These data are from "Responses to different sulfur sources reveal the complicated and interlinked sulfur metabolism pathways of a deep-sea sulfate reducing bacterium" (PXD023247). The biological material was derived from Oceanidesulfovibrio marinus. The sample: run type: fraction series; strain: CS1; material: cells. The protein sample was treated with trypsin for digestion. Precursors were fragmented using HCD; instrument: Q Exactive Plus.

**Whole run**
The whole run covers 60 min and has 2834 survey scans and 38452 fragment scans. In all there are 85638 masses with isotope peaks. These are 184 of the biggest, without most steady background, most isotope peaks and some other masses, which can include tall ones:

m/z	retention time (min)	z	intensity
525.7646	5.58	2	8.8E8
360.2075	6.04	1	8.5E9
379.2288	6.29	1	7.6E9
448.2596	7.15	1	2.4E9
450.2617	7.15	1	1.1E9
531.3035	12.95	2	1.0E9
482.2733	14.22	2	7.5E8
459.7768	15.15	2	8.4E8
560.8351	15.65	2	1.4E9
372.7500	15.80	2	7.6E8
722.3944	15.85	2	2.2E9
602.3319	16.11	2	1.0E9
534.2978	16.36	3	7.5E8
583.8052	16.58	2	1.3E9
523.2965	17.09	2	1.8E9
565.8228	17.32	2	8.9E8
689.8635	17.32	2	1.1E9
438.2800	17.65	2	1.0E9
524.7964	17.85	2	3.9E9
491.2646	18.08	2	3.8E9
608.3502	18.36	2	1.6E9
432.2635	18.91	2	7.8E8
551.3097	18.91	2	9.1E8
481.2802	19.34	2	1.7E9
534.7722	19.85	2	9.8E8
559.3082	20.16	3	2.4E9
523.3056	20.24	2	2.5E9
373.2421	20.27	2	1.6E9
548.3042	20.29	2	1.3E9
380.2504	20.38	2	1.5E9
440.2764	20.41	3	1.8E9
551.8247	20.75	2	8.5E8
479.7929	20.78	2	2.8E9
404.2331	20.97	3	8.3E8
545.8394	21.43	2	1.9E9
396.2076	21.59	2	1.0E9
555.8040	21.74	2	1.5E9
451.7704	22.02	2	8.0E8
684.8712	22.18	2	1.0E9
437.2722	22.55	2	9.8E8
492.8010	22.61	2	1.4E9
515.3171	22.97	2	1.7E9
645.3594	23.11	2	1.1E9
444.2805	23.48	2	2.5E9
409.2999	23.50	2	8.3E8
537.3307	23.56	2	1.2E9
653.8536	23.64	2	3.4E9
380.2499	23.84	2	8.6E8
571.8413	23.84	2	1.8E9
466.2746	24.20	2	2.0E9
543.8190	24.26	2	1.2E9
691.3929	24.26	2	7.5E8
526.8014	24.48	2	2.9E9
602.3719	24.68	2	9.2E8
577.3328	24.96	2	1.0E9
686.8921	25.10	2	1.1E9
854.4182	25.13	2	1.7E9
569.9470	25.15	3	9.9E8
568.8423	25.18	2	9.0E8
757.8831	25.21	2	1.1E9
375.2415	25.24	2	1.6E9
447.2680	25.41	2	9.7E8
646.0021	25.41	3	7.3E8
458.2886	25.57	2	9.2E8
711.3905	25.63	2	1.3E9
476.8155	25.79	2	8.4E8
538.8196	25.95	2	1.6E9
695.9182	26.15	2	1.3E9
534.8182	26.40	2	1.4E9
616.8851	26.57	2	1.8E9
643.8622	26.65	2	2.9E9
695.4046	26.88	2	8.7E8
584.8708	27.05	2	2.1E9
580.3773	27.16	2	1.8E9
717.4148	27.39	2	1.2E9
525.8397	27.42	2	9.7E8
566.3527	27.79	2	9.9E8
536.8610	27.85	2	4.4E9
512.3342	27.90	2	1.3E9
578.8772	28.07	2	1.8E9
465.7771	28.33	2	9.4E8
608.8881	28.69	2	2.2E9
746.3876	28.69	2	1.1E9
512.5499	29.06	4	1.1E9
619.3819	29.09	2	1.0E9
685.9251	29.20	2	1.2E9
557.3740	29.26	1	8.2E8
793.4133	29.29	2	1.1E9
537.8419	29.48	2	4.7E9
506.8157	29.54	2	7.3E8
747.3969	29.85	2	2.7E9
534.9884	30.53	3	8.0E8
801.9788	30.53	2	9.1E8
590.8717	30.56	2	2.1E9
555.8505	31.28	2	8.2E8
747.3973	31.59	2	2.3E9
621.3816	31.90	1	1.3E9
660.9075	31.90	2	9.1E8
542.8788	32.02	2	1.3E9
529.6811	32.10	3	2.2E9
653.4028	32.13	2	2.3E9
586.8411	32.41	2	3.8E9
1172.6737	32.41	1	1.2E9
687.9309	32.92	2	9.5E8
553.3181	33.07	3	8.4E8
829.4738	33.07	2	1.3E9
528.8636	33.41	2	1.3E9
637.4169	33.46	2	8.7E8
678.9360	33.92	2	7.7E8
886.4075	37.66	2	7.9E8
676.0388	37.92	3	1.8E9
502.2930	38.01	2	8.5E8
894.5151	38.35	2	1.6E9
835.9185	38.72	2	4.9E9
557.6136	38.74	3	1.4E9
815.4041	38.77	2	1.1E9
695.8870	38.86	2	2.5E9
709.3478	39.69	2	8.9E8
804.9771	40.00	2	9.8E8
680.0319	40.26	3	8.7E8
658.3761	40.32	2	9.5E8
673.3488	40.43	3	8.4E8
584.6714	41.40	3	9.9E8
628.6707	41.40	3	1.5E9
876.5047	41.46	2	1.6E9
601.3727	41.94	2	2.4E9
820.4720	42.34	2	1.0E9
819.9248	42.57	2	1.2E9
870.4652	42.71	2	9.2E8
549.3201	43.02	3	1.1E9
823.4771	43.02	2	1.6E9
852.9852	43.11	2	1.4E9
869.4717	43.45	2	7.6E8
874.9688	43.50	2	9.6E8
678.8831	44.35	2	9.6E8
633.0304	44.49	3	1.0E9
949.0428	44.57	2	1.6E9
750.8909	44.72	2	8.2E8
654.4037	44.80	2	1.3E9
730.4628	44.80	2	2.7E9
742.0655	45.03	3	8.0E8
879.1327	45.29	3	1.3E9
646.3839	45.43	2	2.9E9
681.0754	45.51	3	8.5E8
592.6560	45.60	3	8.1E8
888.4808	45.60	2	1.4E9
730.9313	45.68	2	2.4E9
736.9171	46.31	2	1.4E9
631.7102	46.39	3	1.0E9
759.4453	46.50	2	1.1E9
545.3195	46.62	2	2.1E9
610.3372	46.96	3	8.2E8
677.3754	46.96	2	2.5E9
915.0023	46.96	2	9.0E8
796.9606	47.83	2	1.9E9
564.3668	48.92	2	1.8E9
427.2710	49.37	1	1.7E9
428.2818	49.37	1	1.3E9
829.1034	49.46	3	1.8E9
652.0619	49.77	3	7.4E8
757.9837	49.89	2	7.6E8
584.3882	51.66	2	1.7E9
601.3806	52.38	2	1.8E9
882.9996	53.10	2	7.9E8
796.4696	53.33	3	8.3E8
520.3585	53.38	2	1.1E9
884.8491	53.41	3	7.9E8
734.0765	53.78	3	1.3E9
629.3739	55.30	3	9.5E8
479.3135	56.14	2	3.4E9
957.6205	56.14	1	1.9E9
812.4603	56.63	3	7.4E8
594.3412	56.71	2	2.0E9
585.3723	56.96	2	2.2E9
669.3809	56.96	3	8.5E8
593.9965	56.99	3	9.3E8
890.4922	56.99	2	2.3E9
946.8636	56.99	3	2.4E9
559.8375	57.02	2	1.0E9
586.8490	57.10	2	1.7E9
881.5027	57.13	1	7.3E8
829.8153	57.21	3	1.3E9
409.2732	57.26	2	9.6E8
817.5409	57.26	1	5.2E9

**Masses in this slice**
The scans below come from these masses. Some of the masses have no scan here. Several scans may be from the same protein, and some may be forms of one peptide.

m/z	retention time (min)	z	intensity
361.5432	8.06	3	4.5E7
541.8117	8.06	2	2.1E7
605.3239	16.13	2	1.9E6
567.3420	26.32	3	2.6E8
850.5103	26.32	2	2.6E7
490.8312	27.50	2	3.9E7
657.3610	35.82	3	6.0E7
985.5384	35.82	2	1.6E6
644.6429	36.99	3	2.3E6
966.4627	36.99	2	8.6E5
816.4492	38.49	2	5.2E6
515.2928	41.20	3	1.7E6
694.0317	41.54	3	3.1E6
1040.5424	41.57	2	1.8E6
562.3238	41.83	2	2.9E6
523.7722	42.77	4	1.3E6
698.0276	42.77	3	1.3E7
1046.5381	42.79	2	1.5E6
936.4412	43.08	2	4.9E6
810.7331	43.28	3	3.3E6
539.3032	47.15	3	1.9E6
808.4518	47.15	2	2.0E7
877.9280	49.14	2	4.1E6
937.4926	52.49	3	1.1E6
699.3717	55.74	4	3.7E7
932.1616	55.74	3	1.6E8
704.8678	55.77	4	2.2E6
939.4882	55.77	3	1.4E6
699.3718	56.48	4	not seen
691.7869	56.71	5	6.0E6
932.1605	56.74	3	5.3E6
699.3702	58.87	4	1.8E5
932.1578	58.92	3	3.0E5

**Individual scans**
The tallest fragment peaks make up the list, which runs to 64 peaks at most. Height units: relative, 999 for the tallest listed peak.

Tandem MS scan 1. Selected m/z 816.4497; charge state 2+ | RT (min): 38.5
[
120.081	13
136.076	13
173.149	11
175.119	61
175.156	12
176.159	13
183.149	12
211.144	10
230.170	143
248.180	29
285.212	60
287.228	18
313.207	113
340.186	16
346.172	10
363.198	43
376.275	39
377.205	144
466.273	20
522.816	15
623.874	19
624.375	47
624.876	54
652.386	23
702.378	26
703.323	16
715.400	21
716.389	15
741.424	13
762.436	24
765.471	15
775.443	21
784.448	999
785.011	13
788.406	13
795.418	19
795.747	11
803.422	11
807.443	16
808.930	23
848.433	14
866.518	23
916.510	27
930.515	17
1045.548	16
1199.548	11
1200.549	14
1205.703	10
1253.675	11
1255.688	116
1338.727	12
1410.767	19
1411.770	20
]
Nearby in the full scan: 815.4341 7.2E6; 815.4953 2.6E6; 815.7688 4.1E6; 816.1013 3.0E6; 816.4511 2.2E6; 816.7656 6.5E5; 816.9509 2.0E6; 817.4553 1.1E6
What each peak is:
175.119	y1
363.198	y3
702.378	y6
803.422	y7
916.510	y8
1045.548	y9
1255.688	y11
377.205	b1
716.389	b4
930.515	b6
346.172	y3-17
652.386	b4-64
765.471	b5-64
866.518	b6-64
1205.703	b9-64
1338.727	b10-18
784.448	precursor-64^2+
807.443	precursor-18^2+
340.186	int. PIE
230.170	whole tag
Best match: [TMT6plex]-M[Oxidation]PIELTPLESTR
Confidence: 99%
Source protein: Probable cytosol aminopeptidase (pepA, A0ABX6NJZ2)

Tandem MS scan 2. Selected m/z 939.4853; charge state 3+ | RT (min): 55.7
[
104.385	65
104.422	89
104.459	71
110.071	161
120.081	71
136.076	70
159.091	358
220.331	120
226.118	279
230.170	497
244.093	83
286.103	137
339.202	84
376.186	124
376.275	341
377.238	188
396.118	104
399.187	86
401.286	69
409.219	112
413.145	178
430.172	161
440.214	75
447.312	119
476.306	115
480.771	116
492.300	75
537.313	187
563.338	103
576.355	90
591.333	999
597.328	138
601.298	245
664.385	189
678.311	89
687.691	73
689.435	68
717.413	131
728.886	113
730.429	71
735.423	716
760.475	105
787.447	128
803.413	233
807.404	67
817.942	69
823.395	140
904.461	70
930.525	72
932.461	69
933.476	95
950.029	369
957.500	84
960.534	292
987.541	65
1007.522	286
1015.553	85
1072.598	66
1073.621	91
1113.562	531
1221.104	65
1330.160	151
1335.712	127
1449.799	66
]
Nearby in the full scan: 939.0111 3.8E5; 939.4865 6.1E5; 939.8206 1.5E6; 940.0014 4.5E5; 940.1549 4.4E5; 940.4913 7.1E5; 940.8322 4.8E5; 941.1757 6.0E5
What each peak is:
376.275	y1
576.355	y3
930.525	y6
987.541	y7
1007.522	y16^2+
1113.562	y18^2+
377.238	b1
476.306	b2
591.333	b3
803.413	b5
904.461	b6
823.395	b12^2+
563.338	a3
933.476	precursor-18^3+
226.118	int. AGP
339.202	int. IAGP
110.071	H immonium
120.081	F immonium
159.091	W immonium
230.170	whole tag
Best match: [TMT6plex]-FVDPDTPWAHLDIAGPAWAEK[TMT6plex] and a sodium ion in place of a proton (+21.982 Da), position not fixed by the fragments
Confidence: 90%
Source protein: Probable cytosol aminopeptidase (pepA, A0ABX6NJZ2)

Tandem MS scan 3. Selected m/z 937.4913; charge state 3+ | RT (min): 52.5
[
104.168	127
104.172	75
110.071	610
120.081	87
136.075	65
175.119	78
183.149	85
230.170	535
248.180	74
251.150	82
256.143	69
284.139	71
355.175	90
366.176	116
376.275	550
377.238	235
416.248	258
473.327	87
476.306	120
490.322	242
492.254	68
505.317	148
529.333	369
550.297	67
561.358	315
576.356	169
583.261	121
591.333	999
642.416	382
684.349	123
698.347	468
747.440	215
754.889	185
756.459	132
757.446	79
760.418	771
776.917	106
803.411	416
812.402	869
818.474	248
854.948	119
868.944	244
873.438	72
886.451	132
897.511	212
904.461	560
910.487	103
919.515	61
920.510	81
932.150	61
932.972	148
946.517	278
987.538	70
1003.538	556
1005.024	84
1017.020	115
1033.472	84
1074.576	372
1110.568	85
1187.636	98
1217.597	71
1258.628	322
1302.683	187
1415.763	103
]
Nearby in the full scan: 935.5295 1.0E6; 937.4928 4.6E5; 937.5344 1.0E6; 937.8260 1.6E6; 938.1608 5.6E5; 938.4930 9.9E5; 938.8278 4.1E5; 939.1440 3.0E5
Against scan 2, the neutral mass is about 5.98 Da lighter. Shared peaks include that scan's b1, b2, b3, b5, b6, y1 and y3. Shifted by that mass, divided by the ion's charge: that scan's y18^2+ to 1110.568.
What each peak is:
376.275	y1
505.317	y2
576.356	y3
946.517	y6
1003.538	y7
1074.576	y8
1302.683	y10
1415.763	y11
776.917	y12^2+
1110.568	y18^2+
377.238	b1
476.306	b2
591.333	b3
803.411	b5
904.461	b6
1258.628	b9
698.347	b10^2+
754.889	b11^2+
812.402	b12^2+
868.944	b13^2+
932.972	b15^2+
1017.020	b17^2+
760.418	y4-18
886.451	b6-18
251.150	int. HL
256.143	int. PW-28
284.139	int. PW
355.175	int. PWA
366.176	int. HLD
110.071	H immonium
120.081	F immonium
230.170	whole tag
Best match: [TMT6plex]-FVDPDTPWAHLDIAGPAW[Oxidation]AEK[TMT6plex]
Confidence: 90%
Source protein: Probable cytosol aminopeptidase (pepA, A0ABX6NJZ2)

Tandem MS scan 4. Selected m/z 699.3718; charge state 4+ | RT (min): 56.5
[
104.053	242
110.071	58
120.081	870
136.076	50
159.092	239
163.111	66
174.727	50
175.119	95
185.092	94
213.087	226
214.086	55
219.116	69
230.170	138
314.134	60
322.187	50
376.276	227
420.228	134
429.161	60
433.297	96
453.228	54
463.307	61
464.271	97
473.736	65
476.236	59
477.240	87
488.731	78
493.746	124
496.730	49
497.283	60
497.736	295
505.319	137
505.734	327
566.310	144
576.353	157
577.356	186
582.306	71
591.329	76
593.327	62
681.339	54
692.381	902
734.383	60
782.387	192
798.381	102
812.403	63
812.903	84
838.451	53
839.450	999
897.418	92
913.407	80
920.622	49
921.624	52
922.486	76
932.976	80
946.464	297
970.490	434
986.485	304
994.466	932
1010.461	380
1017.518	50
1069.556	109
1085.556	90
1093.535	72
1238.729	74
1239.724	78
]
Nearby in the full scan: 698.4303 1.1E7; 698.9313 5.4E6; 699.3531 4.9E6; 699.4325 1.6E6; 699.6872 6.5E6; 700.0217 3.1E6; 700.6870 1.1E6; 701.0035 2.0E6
Relative to scan 3, this peptide measures about 15.99 Da lighter. The peaks in common include that scan's b3, b12^2+, b15^2+, y1, y2 and y3.
What each peak is:
376.276	y1
505.319	y2
576.353	y3
591.329	b3
812.403	b12^2+
932.976	b15^2+
110.071	H immonium
120.081	F immonium
159.092	W immonium
230.170	whole tag
812.903	b12^2+ M+1
Best match: [TMT6plex]-FVDPDTPWAHLDIAGPAWAEK[TMT6plex]
Confidence: 90%
Source protein: Probable cytosol aminopeptidase (pepA, A0ABX6NJZ2)

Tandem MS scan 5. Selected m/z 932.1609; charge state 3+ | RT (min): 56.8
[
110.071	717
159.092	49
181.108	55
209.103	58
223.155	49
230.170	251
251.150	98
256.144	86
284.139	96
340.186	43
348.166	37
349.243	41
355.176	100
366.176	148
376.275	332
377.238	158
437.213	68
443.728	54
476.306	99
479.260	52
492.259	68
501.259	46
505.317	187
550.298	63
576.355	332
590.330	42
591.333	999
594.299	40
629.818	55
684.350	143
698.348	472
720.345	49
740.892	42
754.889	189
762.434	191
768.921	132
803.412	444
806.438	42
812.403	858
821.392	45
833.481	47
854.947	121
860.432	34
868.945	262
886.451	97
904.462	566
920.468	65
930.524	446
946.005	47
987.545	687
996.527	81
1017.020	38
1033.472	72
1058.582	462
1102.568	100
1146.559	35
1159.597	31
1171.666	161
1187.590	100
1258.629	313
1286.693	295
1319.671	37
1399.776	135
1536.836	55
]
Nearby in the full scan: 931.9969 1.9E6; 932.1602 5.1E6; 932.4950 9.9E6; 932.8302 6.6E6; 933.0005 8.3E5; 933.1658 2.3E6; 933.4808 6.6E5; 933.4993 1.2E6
Same neutral mass as scan 4, at another charge and at about the same time. Shared peaks include scan 4's b3, b12^2+, y1, y2 and y3.
What each peak is:
376.275	y1
505.317	y2
576.355	y3
762.434	y4
930.524	y6
987.545	y7
1058.582	y8
1171.666	y9
1286.693	y10
1399.776	y11
1536.836	y12
768.921	y12^2+
946.005	y15^2+
996.527	y16^2+
1102.568	y18^2+
377.238	b1
476.306	b2
591.333	b3
803.412	b5
904.462	b6
1187.590	b8
1258.629	b9
698.348	b10^2+
754.889	b11^2+
812.403	b12^2+
868.945	b13^2+
1017.020	b17^2+
886.451	b6-18
349.243	a1
1159.597	a8
181.108	int. AH-28
209.103	int. AH
223.155	int. HL-28
251.150	int. HL
256.144	int. PW-28
284.139	int. PW
355.176	int. PWA
366.176	int. HLD
437.213	int. AHLD
479.260	int. HLDI
720.345	int. PWAHLD
110.071	H immonium
159.092	W immonium
230.170	whole tag
Best match: [TMT6plex]-FVDPDTPWAHLDIAGPAWAEK[TMT6plex]
Confidence: 99%
Source protein: Probable cytosol aminopeptidase (pepA, A0ABX6NJZ2)

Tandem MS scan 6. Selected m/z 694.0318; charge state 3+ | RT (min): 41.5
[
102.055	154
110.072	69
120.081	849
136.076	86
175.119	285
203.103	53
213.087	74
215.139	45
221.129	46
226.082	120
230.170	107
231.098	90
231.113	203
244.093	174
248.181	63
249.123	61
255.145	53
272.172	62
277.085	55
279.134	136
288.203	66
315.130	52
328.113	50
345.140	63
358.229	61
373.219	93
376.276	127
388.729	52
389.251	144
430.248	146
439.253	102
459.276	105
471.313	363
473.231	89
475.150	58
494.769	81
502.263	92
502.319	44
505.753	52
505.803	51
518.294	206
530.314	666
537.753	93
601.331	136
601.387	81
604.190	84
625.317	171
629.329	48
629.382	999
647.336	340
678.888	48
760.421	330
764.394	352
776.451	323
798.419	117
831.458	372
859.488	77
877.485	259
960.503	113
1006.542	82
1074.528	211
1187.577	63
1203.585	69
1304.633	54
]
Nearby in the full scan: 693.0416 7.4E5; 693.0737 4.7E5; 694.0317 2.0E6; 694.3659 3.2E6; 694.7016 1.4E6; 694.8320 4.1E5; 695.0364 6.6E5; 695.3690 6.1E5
What each peak is:
175.119	y1
288.203	y2
389.251	y3
518.294	y4
647.336	y5
760.421	y6
831.458	y7
960.503	y8
1203.585	y10
1304.633	y11
459.276	b3
530.314	b4
629.382	b5
776.451	b6
1006.542	b8
629.329	y5-18
859.488	b7-18
502.319	a4
601.387	a5
203.103	int. TE-28
213.087	int. TE-18
215.139	int. TI
221.129	int. FT-28
226.082	int. EN-18
231.098	int. TE
231.113	int. FT-18
244.093	int. EN
249.123	int. FT
315.130	int. NEA
345.140	int. TEN
102.055	E immonium
120.081	F immonium
230.170	whole tag
Best match: [TMT6plex]-GTAAVFTENEALEETIR
Confidence: 99%
Source protein: Probable cytosol aminopeptidase (pepA, A0ABX6NJZ2)

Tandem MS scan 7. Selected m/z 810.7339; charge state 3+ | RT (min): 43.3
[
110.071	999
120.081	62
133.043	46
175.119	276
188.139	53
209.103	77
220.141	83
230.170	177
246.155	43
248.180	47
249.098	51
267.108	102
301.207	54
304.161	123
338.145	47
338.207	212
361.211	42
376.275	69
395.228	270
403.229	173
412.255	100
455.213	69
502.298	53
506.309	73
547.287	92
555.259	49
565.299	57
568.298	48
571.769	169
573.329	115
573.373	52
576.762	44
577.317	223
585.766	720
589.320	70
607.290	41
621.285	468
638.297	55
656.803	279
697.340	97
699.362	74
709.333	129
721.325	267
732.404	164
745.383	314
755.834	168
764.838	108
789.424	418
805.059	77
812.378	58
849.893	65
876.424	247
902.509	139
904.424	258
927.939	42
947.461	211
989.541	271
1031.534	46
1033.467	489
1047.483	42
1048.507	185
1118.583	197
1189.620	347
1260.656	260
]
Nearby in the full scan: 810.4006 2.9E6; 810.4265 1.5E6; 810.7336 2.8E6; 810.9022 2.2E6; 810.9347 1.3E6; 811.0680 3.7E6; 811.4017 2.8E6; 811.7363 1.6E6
What each peak is:
175.119	y1
246.155	y2
506.309	y4
732.404	y6
789.424	y7
902.509	y8
989.541	y9
1118.583	y10
1189.620	y11
1260.656	y12
699.362	y13^2+
301.207	b1
577.317	b3
904.424	b6
1033.467	b7
585.766	b8^2+
621.285	b9^2+
656.803	b10^2+
721.325	b11^2+
764.838	b12^2+
849.893	b14^2+
576.762	b8-18^2+
755.834	b12-18^2+
812.378	b13-18^2+
876.424	a6
805.059	precursor-17^3+
209.103	int. HA
249.098	int. EH-18
267.108	int. EH
338.145	int. EHA
110.071	H immonium
120.081	F immonium
230.170	whole tag
Best match: [TMT6plex]-AFEPDDEHAAESLGPELFAR
Confidence: 99%
Source protein: Probable cytosol aminopeptidase (pepA, A0ABX6NJZ2)

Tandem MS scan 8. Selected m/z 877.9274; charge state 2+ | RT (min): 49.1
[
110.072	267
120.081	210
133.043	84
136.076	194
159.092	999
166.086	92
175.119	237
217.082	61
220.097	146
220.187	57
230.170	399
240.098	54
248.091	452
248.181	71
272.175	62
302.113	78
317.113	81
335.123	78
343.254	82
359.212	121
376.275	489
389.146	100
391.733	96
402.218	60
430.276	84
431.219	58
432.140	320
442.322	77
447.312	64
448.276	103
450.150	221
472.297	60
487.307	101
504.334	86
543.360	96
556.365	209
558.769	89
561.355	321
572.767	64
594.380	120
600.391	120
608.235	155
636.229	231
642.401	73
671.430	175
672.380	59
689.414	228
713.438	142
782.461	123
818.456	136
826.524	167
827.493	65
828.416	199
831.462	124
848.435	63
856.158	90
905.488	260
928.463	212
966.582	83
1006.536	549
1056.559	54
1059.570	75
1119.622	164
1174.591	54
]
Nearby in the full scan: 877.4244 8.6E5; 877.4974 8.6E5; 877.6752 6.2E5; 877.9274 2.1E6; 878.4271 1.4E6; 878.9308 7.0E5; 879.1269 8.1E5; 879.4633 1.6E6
What each peak is:
166.086	y1
487.307	b3
600.391	b4
671.430	b5
831.462	b6
1059.570	b8
1174.591	b9
120.081	F immonium
133.043	C(cam) immonium
230.170	whole tag
Best match: [TMT6plex]-TGVLAC[Carbamidomethyl]LDDSEQAF
Confidence: 85%
Source protein: Universal stress protein (DQK91_17600, A0A6P1ZC84)

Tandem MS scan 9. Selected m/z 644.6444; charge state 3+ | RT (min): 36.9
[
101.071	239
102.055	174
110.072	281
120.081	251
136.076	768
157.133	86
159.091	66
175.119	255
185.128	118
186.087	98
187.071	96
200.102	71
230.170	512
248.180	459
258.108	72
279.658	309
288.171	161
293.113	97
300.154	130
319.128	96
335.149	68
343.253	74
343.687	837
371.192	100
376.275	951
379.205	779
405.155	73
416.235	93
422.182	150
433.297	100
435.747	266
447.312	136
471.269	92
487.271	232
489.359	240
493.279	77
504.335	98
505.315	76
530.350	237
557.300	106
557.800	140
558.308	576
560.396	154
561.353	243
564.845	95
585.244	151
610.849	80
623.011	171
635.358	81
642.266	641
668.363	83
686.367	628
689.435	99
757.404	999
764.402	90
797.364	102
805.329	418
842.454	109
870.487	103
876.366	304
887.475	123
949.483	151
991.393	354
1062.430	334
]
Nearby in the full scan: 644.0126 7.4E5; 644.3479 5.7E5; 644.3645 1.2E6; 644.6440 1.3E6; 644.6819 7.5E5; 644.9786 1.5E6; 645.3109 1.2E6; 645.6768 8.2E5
What each peak is:
175.119	y1
335.149	y2
422.182	y3
585.244	y4
642.266	y5
805.329	y6
876.366	y7
991.393	y8
1062.430	y9
416.235	b2
487.271	b3
558.308	b4
686.367	b5
757.404	b6
870.487	b7
405.155	y3-17
157.133	int. AL-28
185.128	int. AL
187.071	int. DA
200.102	int. AQ
258.108	int. DAA
300.154	int. LAD
371.192	int. ALAD
101.071	Q immonium
136.076	Y immonium
230.170	whole tag
Best match: [TMT6plex]-ADAAQALADAYGYSC[Carbamidomethyl]R
Confidence: 99%
Source protein: Probable cytosol aminopeptidase (pepA, A0ABX6NJZ2)

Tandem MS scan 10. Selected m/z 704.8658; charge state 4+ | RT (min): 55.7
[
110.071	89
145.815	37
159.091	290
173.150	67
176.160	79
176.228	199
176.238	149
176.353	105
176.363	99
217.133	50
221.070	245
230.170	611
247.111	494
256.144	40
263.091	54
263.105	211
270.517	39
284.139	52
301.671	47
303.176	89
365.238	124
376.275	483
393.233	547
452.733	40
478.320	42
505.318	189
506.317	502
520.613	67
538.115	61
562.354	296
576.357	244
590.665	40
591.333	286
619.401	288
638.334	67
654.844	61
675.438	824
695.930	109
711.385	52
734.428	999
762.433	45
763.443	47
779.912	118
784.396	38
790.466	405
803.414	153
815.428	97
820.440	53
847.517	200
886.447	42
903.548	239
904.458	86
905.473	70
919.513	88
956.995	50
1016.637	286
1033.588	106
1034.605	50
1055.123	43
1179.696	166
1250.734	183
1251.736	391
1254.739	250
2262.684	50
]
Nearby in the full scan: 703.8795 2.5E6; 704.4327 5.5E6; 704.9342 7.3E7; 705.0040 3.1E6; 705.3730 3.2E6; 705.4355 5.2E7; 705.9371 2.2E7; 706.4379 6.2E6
The same neutral mass as scan 2, in a different charge state and at about the same time. Shared peaks include scan 2's b3, b5, b6, y1 and y3.
What each peak is:
376.275	y1
505.318	y2
576.357	y3
762.433	y4
654.844	y10^2+
711.385	y11^2+
779.912	y12^2+
815.428	y13^2+
956.995	y15^2+
638.334	y15^3+
591.333	b3
803.414	b5
904.458	b6
886.447	b6-18
110.071	H immonium
159.091	W immonium
230.170	whole tag
Best match: [TMT6plex]-FVDPDTPWAHLDIAGPAWAEK[TMT6plex] with a sodium ion in place of a proton (+21.982 Da) (unlocalised)
Confidence: 90%
Source protein: Probable cytosol aminopeptidase (pepA, A0ABX6NJZ2)

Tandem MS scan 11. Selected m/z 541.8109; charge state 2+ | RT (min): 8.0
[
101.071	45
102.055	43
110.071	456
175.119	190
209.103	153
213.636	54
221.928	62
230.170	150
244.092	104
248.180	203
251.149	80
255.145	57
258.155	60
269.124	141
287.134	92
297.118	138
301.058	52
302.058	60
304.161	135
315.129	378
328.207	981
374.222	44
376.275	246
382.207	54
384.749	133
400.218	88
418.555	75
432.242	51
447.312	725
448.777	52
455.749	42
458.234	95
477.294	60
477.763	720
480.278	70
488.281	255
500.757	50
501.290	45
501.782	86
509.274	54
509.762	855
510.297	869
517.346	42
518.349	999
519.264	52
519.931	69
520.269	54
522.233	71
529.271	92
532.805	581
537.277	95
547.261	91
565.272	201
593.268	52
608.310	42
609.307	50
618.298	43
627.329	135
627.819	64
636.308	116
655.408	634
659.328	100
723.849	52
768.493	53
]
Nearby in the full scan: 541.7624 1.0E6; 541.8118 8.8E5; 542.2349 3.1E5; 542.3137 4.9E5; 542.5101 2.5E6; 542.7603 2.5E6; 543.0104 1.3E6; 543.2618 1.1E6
What each peak is:
376.275	y1
447.312	y2
518.349	y3
655.408	y4
328.207	y4^2+
768.493	y5
384.749	y5^2+
448.777	y7^2+
477.294	y8^2+
244.092	b3
315.129	b4
565.272	b6
636.308	b7
297.118	b4-18
547.261	b6-18
618.298	b7-18
102.055	a1
287.134	a4
537.277	a6
608.310	a7
532.805	precursor-18^2+
209.103	int. HA
251.149	int. IH
110.071	H immonium
230.170	whole tag
Best match: EGGAIHAAK[TMT6plex]
Confidence: 99%
Source protein: Probable cytosol aminopeptidase (pepA, A0ABX6NJZ2)

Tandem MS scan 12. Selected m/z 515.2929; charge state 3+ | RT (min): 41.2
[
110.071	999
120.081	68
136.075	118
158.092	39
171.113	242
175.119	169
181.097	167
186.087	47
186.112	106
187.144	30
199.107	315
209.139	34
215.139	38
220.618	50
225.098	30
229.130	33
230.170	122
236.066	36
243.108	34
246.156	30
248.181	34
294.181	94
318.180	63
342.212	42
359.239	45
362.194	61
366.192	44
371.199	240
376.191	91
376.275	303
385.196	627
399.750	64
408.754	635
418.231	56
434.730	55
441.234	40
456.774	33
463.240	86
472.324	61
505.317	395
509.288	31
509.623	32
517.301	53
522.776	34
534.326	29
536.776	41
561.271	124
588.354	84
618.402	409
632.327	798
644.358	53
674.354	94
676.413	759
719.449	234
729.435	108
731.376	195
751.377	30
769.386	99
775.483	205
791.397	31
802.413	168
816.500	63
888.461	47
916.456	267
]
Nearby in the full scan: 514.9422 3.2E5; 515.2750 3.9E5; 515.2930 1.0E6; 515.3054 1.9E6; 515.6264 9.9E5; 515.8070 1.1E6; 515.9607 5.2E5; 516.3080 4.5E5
What each peak is:
175.119	y1
246.156	y2
359.239	y3
472.324	y4
676.413	y6
775.483	y7
456.774	y8^2+
418.231	b2
517.301	b3
632.327	b4
769.386	b5
385.196	b5^2+
434.730	b6^2+
463.240	b7^2+
536.776	b8^2+
158.092	y1-17
229.130	y2-17
342.212	y3-17
751.377	b5-18
376.191	b5-18^2+
509.288	precursor-18^3+
318.180	int. GFL
110.071	H immonium
120.081	F immonium
230.170	whole tag
509.623	precursor-18^3+ M+1
Best match: [TMT6plex]-GMVDHVGFLLAR
Confidence: 99%
Source protein: Universal stress protein (DQK91_17600, A0A6P1ZC84)

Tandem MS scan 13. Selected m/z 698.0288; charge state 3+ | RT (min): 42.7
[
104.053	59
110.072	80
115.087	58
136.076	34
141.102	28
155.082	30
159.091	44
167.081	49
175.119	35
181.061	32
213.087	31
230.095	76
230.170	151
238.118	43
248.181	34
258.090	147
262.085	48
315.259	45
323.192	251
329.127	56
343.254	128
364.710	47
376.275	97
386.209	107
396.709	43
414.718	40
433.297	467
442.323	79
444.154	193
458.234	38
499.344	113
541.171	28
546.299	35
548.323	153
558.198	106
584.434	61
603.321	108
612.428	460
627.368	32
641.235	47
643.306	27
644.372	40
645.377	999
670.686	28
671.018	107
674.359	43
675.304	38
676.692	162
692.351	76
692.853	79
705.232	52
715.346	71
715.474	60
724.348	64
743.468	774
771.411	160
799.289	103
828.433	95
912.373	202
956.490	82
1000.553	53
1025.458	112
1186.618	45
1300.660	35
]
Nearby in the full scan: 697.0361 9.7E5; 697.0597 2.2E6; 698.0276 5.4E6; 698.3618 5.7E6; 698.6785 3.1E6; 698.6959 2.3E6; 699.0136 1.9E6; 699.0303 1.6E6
What each peak is:
376.275	y1
433.297	y2
548.323	y3
645.377	y4
323.192	y4^2+
396.709	y5^2+
675.304	y10^2+
343.254	b1
442.323	b2
499.344	b3
612.428	b4
743.468	b5
1000.553	b7
1186.618	b9
1300.660	b10
627.368	y4-18
364.710	y5-64^2+
643.306	y10-64^2+
315.259	a1
584.434	a4
715.474	a5
676.692	precursor-64^3+
692.351	precursor-17^3+
213.087	int. PD
230.095	int. PC[Carbamidomethyl]-28
258.090	int. PC[Carbamidomethyl]
262.085	int. NM[Oxidation]
329.127	int. PC[Carbamidomethyl]A
444.154	int. PC[Carbamidomethyl]AD
558.198	int. PC[Carbamidomethyl]ADN
705.232	int. PC[Carbamidomethyl]ADNM[Oxidation]
104.053	M immonium
230.170	whole tag
Best match: [TMT6plex]-IVGLMPC[Carbamidomethyl]ADNM[Oxidation]PDGK[TMT6plex]
Confidence: 99%
Source protein: Probable cytosol aminopeptidase (pepA, A0ABX6NJZ2)

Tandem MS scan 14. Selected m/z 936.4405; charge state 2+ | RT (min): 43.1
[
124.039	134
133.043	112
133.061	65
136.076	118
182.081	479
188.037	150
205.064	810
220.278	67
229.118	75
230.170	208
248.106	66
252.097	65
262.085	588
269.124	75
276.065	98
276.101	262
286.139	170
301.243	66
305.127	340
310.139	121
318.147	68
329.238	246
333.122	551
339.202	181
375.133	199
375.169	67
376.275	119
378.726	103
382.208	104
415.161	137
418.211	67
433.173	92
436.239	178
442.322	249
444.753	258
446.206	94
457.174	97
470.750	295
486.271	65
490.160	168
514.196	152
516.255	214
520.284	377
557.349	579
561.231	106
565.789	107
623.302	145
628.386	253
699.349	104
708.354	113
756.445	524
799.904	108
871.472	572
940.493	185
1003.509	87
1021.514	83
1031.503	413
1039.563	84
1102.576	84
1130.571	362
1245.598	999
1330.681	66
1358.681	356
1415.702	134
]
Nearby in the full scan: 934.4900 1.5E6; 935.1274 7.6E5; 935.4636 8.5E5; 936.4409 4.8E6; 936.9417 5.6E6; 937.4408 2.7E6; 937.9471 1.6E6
What each peak is:
182.081	y1
310.139	y3
457.174	y4
514.196	y5
329.238	b1
442.322	b2
557.349	b3
628.386	b4
756.445	b5
871.472	b6
1031.503	b7
1130.571	b8
1245.598	b9
1358.681	b10
1415.702	b11
301.243	a1
1003.509	a7
1102.576	a8
1330.681	a10
205.064	int. GM[Oxidation]
229.118	int. LD
262.085	int. GM[Oxidation]G
276.065	int. DC[Carbamidomethyl]
276.101	int. M[Oxidation]GA
286.139	int. DLG
318.147	int. LGM[Oxidation]
333.122	int. GM[Oxidation]GA
375.133	int. DC[Carbamidomethyl]V
375.169	int. LGM[Oxidation]G
433.173	int. DLGM[Oxidation]
490.160	int. DC[Carbamidomethyl]VD
133.043	C(cam) immonium
136.076	Y immonium
230.170	whole tag
Best match: [TMT6plex]-VLDAQDC[Carbamidomethyl]VDLGM[Oxidation]GAY
Confidence: 99%
Source protein: Probable cytosol aminopeptidase (pepA, A0ABX6NJZ2)

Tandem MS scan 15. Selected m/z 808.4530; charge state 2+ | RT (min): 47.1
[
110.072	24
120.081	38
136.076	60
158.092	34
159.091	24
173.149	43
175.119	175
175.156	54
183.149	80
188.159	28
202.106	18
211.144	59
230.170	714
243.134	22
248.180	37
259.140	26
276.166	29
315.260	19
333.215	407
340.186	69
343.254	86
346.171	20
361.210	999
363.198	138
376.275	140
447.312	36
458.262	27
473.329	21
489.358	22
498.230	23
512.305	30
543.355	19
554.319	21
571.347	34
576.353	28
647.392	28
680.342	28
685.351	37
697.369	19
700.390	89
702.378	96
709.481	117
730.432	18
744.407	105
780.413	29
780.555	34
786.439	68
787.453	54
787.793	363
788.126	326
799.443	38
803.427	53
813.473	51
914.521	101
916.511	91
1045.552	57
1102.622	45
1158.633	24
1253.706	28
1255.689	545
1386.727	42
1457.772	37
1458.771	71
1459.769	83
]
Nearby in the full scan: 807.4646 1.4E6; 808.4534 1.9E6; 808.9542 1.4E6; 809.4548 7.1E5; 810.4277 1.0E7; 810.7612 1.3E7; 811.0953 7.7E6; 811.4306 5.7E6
Relative to scan 1, this peptide measures about 15.99 Da lighter. Shared peaks include that scan's y1, y3, y6, y7, y8, y9 and y11. Moved by the same mass: scan 1's b1 to 361.210, b4 to 700.390, b6 to 914.521.
What each peak is:
175.119	y1
276.166	y2
363.198	y3
702.378	y6
803.427	y7
916.511	y8
1045.552	y9
1158.633	y10
1255.689	y11
361.210	b1
458.262	b2
571.347	b3
700.390	b4
813.473	b5
914.521	b6
1253.706	b9
158.092	y1-17
259.140	y2-17
346.171	y3-17
685.351	y6-17
333.215	a1
543.355	a3
799.443	precursor-18^2+
183.149	int. PI-28
211.144	int. PI
243.134	int. IE
340.186	int. PIE
554.319	int. PIELT
230.170	whole tag
Best match: [TMT6plex]-MPIELTPLESTR
Confidence: 99%
Source protein: Probable cytosol aminopeptidase (pepA, A0ABX6NJZ2)

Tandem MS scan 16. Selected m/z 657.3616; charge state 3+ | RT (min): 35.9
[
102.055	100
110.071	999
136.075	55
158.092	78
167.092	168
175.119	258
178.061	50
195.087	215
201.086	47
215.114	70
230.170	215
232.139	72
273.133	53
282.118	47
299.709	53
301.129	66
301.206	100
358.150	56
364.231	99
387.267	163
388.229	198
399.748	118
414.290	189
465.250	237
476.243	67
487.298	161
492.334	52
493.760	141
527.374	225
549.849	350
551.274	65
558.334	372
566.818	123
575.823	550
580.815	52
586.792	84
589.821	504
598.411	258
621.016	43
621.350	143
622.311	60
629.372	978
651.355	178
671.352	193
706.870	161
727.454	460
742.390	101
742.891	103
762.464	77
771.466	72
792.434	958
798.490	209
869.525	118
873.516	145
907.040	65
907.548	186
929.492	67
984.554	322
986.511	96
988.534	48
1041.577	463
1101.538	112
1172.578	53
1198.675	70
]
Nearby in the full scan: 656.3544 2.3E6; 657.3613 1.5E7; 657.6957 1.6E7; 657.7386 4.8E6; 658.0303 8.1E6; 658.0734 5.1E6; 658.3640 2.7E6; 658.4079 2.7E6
What each peak is:
175.119	y1
232.139	y2
388.229	y4
487.298	y5
558.334	y6
629.372	y7
792.434	y8
929.492	y9
465.250	y9^2+
986.511	y10
493.760	y10^2+
1101.538	y11
551.274	y11^2+
1172.578	y12
586.792	y12^2+
622.311	y13^2+
301.206	b1
414.290	b2
527.374	b3
598.411	b4
727.454	b5
798.490	b6
869.525	b7
984.554	b8
1041.577	b9
589.821	b10^2+
671.352	b11^2+
706.870	b12^2+
742.390	b13^2+
158.092	y1-17
215.114	y2-17
580.815	b10-18^2+
651.355	precursor-18^3+
167.092	int. GH-28
195.087	int. GH
201.086	int. AE
273.133	int. HY-28
301.129	int. HY
358.150	int. GHY
102.055	E immonium
110.071	H immonium
136.075	Y immonium
230.170	whole tag
742.891	b13^2+ M+1
Best match: [TMT6plex]-AILAEAADGHYAAVGVGR
Confidence: 99%
Source protein: Universal stress protein (DQK91_17600, A0A6P1ZC84)

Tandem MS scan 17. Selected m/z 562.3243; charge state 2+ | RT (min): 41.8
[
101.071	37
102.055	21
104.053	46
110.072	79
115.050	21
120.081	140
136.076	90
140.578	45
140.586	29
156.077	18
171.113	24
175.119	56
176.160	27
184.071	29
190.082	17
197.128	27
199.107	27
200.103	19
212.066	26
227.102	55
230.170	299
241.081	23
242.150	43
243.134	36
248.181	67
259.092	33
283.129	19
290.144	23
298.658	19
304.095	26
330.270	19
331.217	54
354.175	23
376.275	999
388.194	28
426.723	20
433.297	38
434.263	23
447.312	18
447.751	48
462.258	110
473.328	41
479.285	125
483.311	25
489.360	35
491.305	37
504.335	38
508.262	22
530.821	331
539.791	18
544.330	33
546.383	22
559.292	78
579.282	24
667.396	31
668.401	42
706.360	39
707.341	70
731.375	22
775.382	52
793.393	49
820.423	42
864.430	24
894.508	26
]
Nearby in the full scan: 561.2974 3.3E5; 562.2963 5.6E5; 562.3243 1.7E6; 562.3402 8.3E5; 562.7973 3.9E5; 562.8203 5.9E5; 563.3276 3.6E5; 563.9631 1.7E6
What each peak is: -
Best match: none found

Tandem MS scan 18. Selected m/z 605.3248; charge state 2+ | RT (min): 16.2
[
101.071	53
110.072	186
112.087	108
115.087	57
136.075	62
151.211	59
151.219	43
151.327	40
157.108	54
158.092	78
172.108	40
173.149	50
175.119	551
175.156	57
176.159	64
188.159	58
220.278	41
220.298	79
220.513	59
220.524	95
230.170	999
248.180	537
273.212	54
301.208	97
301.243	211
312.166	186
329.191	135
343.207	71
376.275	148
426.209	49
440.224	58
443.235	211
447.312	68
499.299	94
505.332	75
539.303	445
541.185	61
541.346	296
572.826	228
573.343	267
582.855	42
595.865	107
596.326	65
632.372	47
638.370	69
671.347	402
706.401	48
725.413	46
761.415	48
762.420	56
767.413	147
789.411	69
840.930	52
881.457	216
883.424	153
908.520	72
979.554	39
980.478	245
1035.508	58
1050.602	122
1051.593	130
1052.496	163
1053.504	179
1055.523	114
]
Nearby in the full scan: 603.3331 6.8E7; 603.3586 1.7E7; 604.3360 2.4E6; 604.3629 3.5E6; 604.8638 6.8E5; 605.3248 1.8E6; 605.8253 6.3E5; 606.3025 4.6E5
What each peak is:
175.119	y1
329.191	y3
443.235	y4
671.347	y6
883.424	y8
539.303	b3
638.370	b4
767.413	b5
881.457	b6
157.108	y1-18
158.092	y1-17
312.166	y3-17
426.209	y4-17
112.087	R-17 immonium
230.170	whole tag
Best match: [TMT6plex]-PPDVENPGR
Confidence: 99%
Source protein: Universal stress protein (DQK91_17600, A0A6P1ZC84)

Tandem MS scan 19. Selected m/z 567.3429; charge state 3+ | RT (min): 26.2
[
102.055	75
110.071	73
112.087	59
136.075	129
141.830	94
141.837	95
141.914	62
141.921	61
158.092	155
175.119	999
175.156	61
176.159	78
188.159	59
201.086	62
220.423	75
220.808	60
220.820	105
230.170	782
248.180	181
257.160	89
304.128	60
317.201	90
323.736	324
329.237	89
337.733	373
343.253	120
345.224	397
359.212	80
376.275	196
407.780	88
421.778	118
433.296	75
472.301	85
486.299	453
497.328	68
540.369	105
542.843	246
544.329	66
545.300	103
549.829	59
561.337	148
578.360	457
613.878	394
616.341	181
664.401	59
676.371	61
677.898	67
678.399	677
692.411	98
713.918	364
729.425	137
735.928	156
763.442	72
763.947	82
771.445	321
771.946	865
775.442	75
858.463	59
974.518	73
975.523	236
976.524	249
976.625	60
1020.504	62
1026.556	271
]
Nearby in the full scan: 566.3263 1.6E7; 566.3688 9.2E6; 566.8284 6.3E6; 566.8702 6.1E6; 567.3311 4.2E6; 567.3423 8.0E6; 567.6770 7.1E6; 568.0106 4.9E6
What each peak is:
175.119	y1
345.224	y3
545.300	y5
616.341	y6
729.425	y7
858.463	y8
1026.556	y10
692.411	y11^2+
317.201	b1
337.733	b2^2+
421.778	b4^2+
486.299	b5^2+
542.843	b6^2+
578.360	b7^2+
613.878	b8^2+
678.399	b9^2+
713.918	b10^2+
158.092	y1-17
257.160	y2-17
561.337	precursor-18^3+
201.086	int. AE
102.055	E immonium
112.087	R-17 immonium
230.170	whole tag
Best match: [TMT6plex]-SK[TMT6plex]PAELAAEAVR
Confidence: 99%
Source protein: Universal stress protein (DQK91_17600, A0A6P1ZC84)

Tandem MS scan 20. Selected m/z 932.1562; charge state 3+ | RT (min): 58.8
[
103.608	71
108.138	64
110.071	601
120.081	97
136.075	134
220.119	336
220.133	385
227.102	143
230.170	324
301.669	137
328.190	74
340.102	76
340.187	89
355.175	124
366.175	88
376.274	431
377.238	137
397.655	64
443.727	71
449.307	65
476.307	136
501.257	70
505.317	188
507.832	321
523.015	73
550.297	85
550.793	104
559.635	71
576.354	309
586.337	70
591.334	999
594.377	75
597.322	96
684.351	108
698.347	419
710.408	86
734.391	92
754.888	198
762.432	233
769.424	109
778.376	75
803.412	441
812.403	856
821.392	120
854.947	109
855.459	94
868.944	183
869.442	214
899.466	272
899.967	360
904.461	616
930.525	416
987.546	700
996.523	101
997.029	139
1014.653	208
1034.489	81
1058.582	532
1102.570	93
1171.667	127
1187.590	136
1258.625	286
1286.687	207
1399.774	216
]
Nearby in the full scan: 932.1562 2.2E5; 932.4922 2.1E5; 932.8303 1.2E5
Same neutral mass as scan 4, at another charge, but 2 min later. Shared peaks include scan 4's b3, b12^2+, y1, y2 and y3.
What each peak is:
376.274	y1
505.317	y2
576.354	y3
762.432	y4
930.525	y6
987.546	y7
1058.582	y8
1171.667	y9
586.337	y9^2+
1286.687	y10
1399.774	y11
996.523	y16^2+
1102.570	y18^2+
377.238	b1
476.307	b2
591.334	b3
803.412	b5
904.461	b6
1187.590	b8
1258.625	b9
698.347	b10^2+
754.888	b11^2+
812.403	b12^2+
868.944	b13^2+
355.175	int. PWA
366.175	int. HLD
110.071	H immonium
120.081	F immonium
230.170	whole tag
869.442	b13^2+ M+1
997.029	y16^2+ M+1
Best match: [TMT6plex]-FVDPDTPWAHLDIAGPAWAEK[TMT6plex]
Confidence: 99%
Source protein: Probable cytosol aminopeptidase (pepA, A0ABX6NJZ2)

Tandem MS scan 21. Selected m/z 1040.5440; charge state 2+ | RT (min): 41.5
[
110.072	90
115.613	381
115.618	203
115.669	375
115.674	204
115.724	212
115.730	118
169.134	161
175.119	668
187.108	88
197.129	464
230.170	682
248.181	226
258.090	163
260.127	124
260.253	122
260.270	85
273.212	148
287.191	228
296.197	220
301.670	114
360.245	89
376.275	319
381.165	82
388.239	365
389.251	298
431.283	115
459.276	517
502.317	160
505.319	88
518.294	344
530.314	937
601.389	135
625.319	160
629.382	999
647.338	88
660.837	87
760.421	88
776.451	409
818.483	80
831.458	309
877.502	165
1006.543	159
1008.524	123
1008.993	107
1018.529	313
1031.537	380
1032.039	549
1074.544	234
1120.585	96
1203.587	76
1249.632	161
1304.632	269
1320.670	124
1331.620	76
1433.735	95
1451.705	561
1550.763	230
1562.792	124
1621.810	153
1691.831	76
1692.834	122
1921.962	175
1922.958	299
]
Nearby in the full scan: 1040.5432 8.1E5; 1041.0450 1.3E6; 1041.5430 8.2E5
The same neutral mass as scan 6, at another charge and at about the same time. Shared peaks include that scan's y1, y3, y4, y5, y6, y7, y10 and y11.
What each peak is:
175.119	y1
389.251	y3
518.294	y4
647.338	y5
760.421	y6
831.458	y7
1074.544	y9
1203.587	y10
1304.632	y11
1451.705	y12
1550.763	y13
1621.810	y14
1692.834	y15
287.191	b1
388.239	b2
459.276	b3
530.314	b4
629.382	b5
776.451	b6
877.502	b7
1006.543	b8
1120.585	b9
1249.632	b10
1320.670	b11
1562.792	b13
1691.831	b14
360.245	a2
431.283	a3
502.317	a4
601.389	a5
1031.537	precursor-18^2+
230.170	whole tag
1032.039	precursor-18^2+ M+1
Best match: [TMT6plex]-GTAAVFTENEALEETIR
Confidence: 99%
Source protein: Probable cytosol aminopeptidase (pepA, A0ABX6NJZ2)

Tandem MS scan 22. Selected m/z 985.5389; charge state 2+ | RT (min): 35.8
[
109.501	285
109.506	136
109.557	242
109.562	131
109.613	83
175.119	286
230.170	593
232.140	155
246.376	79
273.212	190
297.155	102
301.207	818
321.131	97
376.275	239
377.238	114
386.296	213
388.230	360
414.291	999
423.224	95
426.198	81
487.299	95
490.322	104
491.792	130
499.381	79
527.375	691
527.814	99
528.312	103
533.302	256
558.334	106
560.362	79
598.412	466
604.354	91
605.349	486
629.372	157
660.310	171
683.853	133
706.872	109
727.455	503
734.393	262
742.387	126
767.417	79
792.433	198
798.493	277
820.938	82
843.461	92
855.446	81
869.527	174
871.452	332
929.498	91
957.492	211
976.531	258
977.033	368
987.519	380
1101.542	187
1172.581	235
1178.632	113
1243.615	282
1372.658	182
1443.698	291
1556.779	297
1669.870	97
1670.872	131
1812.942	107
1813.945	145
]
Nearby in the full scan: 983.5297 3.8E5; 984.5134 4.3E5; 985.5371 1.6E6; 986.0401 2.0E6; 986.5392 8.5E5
The same neutral mass as scan 16, at another charge and at about the same time. Shared peaks include scan 16's y4, y5, y6, y7, y8, y9, y11 and y12.
What each peak is:
175.119	y1
232.140	y2
388.230	y4
487.299	y5
558.334	y6
629.372	y7
792.433	y8
929.498	y9
1101.542	y11
1172.581	y12
1243.615	y13
1372.658	y14
1443.698	y15
1556.779	y16
1669.870	y17
301.207	b1
414.291	b2
527.375	b3
598.412	b4
727.455	b5
798.493	b6
869.527	b7
1178.632	b10
706.872	b12^2+
742.387	b13^2+
273.212	a1
386.296	a2
499.381	a3
976.531	precursor-18^2+
230.170	whole tag
977.033	precursor-18^2+ M+1
1670.872	y17 M+1
Best match: [TMT6plex]-AILAEAADGHYAAVGVGR
Confidence: 99%
Source protein: Universal stress protein (DQK91_17600, A0A6P1ZC84)

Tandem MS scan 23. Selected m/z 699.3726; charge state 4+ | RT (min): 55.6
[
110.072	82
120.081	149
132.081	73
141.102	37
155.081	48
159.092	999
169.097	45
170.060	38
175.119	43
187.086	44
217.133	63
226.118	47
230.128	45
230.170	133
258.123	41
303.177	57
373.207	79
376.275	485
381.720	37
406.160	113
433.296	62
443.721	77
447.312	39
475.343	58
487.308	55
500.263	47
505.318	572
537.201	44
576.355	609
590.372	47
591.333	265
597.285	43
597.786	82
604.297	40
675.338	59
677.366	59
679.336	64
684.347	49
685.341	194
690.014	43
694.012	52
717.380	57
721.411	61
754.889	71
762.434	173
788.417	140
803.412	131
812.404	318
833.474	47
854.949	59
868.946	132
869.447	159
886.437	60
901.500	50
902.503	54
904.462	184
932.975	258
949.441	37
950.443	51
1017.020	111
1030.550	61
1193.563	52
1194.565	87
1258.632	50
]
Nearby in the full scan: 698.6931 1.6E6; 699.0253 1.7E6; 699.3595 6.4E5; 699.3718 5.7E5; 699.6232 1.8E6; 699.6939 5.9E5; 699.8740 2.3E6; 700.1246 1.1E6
Same neutral mass as scan 5, in a different charge state. Recurring here: that scan's b11^2+, b12^2+, b13^2+, b17^2+, y1, y2, y3 and y4.
What each peak is:
376.275	y1
505.318	y2
576.355	y3
762.434	y4
381.720	y4^2+
833.474	y5
591.333	b3
803.412	b5
904.462	b6
1258.632	b9
754.889	b11^2+
812.404	b12^2+
868.946	b13^2+
932.975	b15^2+
1017.020	b17^2+
487.308	y2-18
373.207	y4-17^2+
141.102	int. PA-28
155.081	int. GP
169.097	int. PA
226.118	int. AGP
230.128	int. WA-28
258.123	int. WA
110.072	H immonium
120.081	F immonium
159.092	W immonium
230.170	whole tag
869.447	b13^2+ M+1
Best match: [TMT6plex]-FVDPDTPWAHLDIAGPAWAEK[TMT6plex]
Confidence: 99%
Source protein: Probable cytosol aminopeptidase (pepA, A0ABX6NJZ2)
Likely interfering peptide: [TMT6plex]-C[Carbamidomethyl]DVLAIPFGC[Carbamidomethyl]ELDLSR (3+), giving y1 175.119, b3 604.297, b4 717.380, b5 788.417, b6 901.500, y8 949.441, y10 1193.563

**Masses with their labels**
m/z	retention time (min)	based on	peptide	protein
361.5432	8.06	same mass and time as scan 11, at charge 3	EGGAIHAAK[TMT6plex]	pepA
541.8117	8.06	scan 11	EGGAIHAAK[TMT6plex]	pepA
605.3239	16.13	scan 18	[TMT6plex]-PPDVENPGR	Universal stress protein (A0A6P1ZC84)
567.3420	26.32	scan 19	[TMT6plex]-SK[TMT6plex]PAELAAEAVR	Universal stress protein (A0A6P1ZC84)
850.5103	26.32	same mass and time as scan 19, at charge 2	[TMT6plex]-SK[TMT6plex]PAELAAEAVR	Universal stress protein (A0A6P1ZC84)
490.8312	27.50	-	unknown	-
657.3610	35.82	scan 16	[TMT6plex]-AILAEAADGHYAAVGVGR	Universal stress protein (A0A6P1ZC84)
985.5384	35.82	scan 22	[TMT6plex]-AILAEAADGHYAAVGVGR	Universal stress protein (A0A6P1ZC84)
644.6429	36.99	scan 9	[TMT6plex]-ADAAQALADAYGYSC[Carbamidomethyl]R	pepA
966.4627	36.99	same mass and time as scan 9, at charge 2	[TMT6plex]-ADAAQALADAYGYSC[Carbamidomethyl]R	pepA
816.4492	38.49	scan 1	[TMT6plex]-M[Oxidation]PIELTPLESTR	pepA
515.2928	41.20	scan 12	[TMT6plex]-GMVDHVGFLLAR	Universal stress protein (A0A6P1ZC84)
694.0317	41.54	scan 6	[TMT6plex]-GTAAVFTENEALEETIR	pepA
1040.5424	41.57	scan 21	[TMT6plex]-GTAAVFTENEALEETIR	pepA
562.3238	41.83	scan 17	unknown	-
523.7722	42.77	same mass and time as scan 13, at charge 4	[TMT6plex]-IVGLMPC[Carbamidomethyl]ADNM[Oxidation]PDGK[TMT6plex]	pepA
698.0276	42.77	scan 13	[TMT6plex]-IVGLMPC[Carbamidomethyl]ADNM[Oxidation]PDGK[TMT6plex]	pepA
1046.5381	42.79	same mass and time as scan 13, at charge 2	[TMT6plex]-IVGLMPC[Carbamidomethyl]ADNM[Oxidation]PDGK[TMT6plex]	pepA
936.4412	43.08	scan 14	[TMT6plex]-VLDAQDC[Carbamidomethyl]VDLGM[Oxidation]GAY	pepA
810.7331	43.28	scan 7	[TMT6plex]-AFEPDDEHAAESLGPELFAR	pepA
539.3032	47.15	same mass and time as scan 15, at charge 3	[TMT6plex]-MPIELTPLESTR	pepA
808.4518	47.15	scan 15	[TMT6plex]-MPIELTPLESTR	pepA
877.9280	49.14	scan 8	[TMT6plex]-TGVLAC[Carbamidomethyl]LDDSEQAF	Universal stress protein (A0A6P1ZC84)
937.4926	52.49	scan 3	[TMT6plex]-FVDPDTPWAHLDIAGPAW[Oxidation]AEK[TMT6plex]	pepA
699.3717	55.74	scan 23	[TMT6plex]-FVDPDTPWAHLDIAGPAWAEK[TMT6plex]	pepA
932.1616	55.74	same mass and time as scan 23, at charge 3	[TMT6plex]-FVDPDTPWAHLDIAGPAWAEK[TMT6plex]	pepA
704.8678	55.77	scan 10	[TMT6plex]-FVDPDTPWAHLDIAGPAWAEK[TMT6plex] + a sodium ion in place of a proton (+21.982 Da) (site open)	pepA
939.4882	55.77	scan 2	[TMT6plex]-FVDPDTPWAHLDIAGPAWAEK[TMT6plex] with a sodium ion in place of a proton (+21.982 Da) (unlocalised)	pepA
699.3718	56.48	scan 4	[TMT6plex]-FVDPDTPWAHLDIAGPAWAEK[TMT6plex]	pepA
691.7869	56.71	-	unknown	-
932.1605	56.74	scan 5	[TMT6plex]-FVDPDTPWAHLDIAGPAWAEK[TMT6plex]	pepA
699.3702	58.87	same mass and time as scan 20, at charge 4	[TMT6plex]-FVDPDTPWAHLDIAGPAWAEK[TMT6plex]	pepA
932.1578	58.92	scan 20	[TMT6plex]-FVDPDTPWAHLDIAGPAWAEK[TMT6plex]	pepA

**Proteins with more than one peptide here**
- Scans 1, 2, 3, 4, 5, 6, 7, 9, 10, 11, 13, 14, 15, 20, 21 and 23: 8 peptides of Probable cytosol aminopeptidase (pepA, A0ABX6NJZ2). These scans cover residues 1-12, 22-41, 233-263, 343-357, 418-434, 471-479 and 484-504 of its 530 residues.
- Scans 8, 12, 16, 18, 19 and 22: 5 peptides of Universal stress protein (DQK91_17600, A0A6P1ZC84). These scans cover residues 46-54, 94-105, 153-178 and 233-250 of its 280 residues.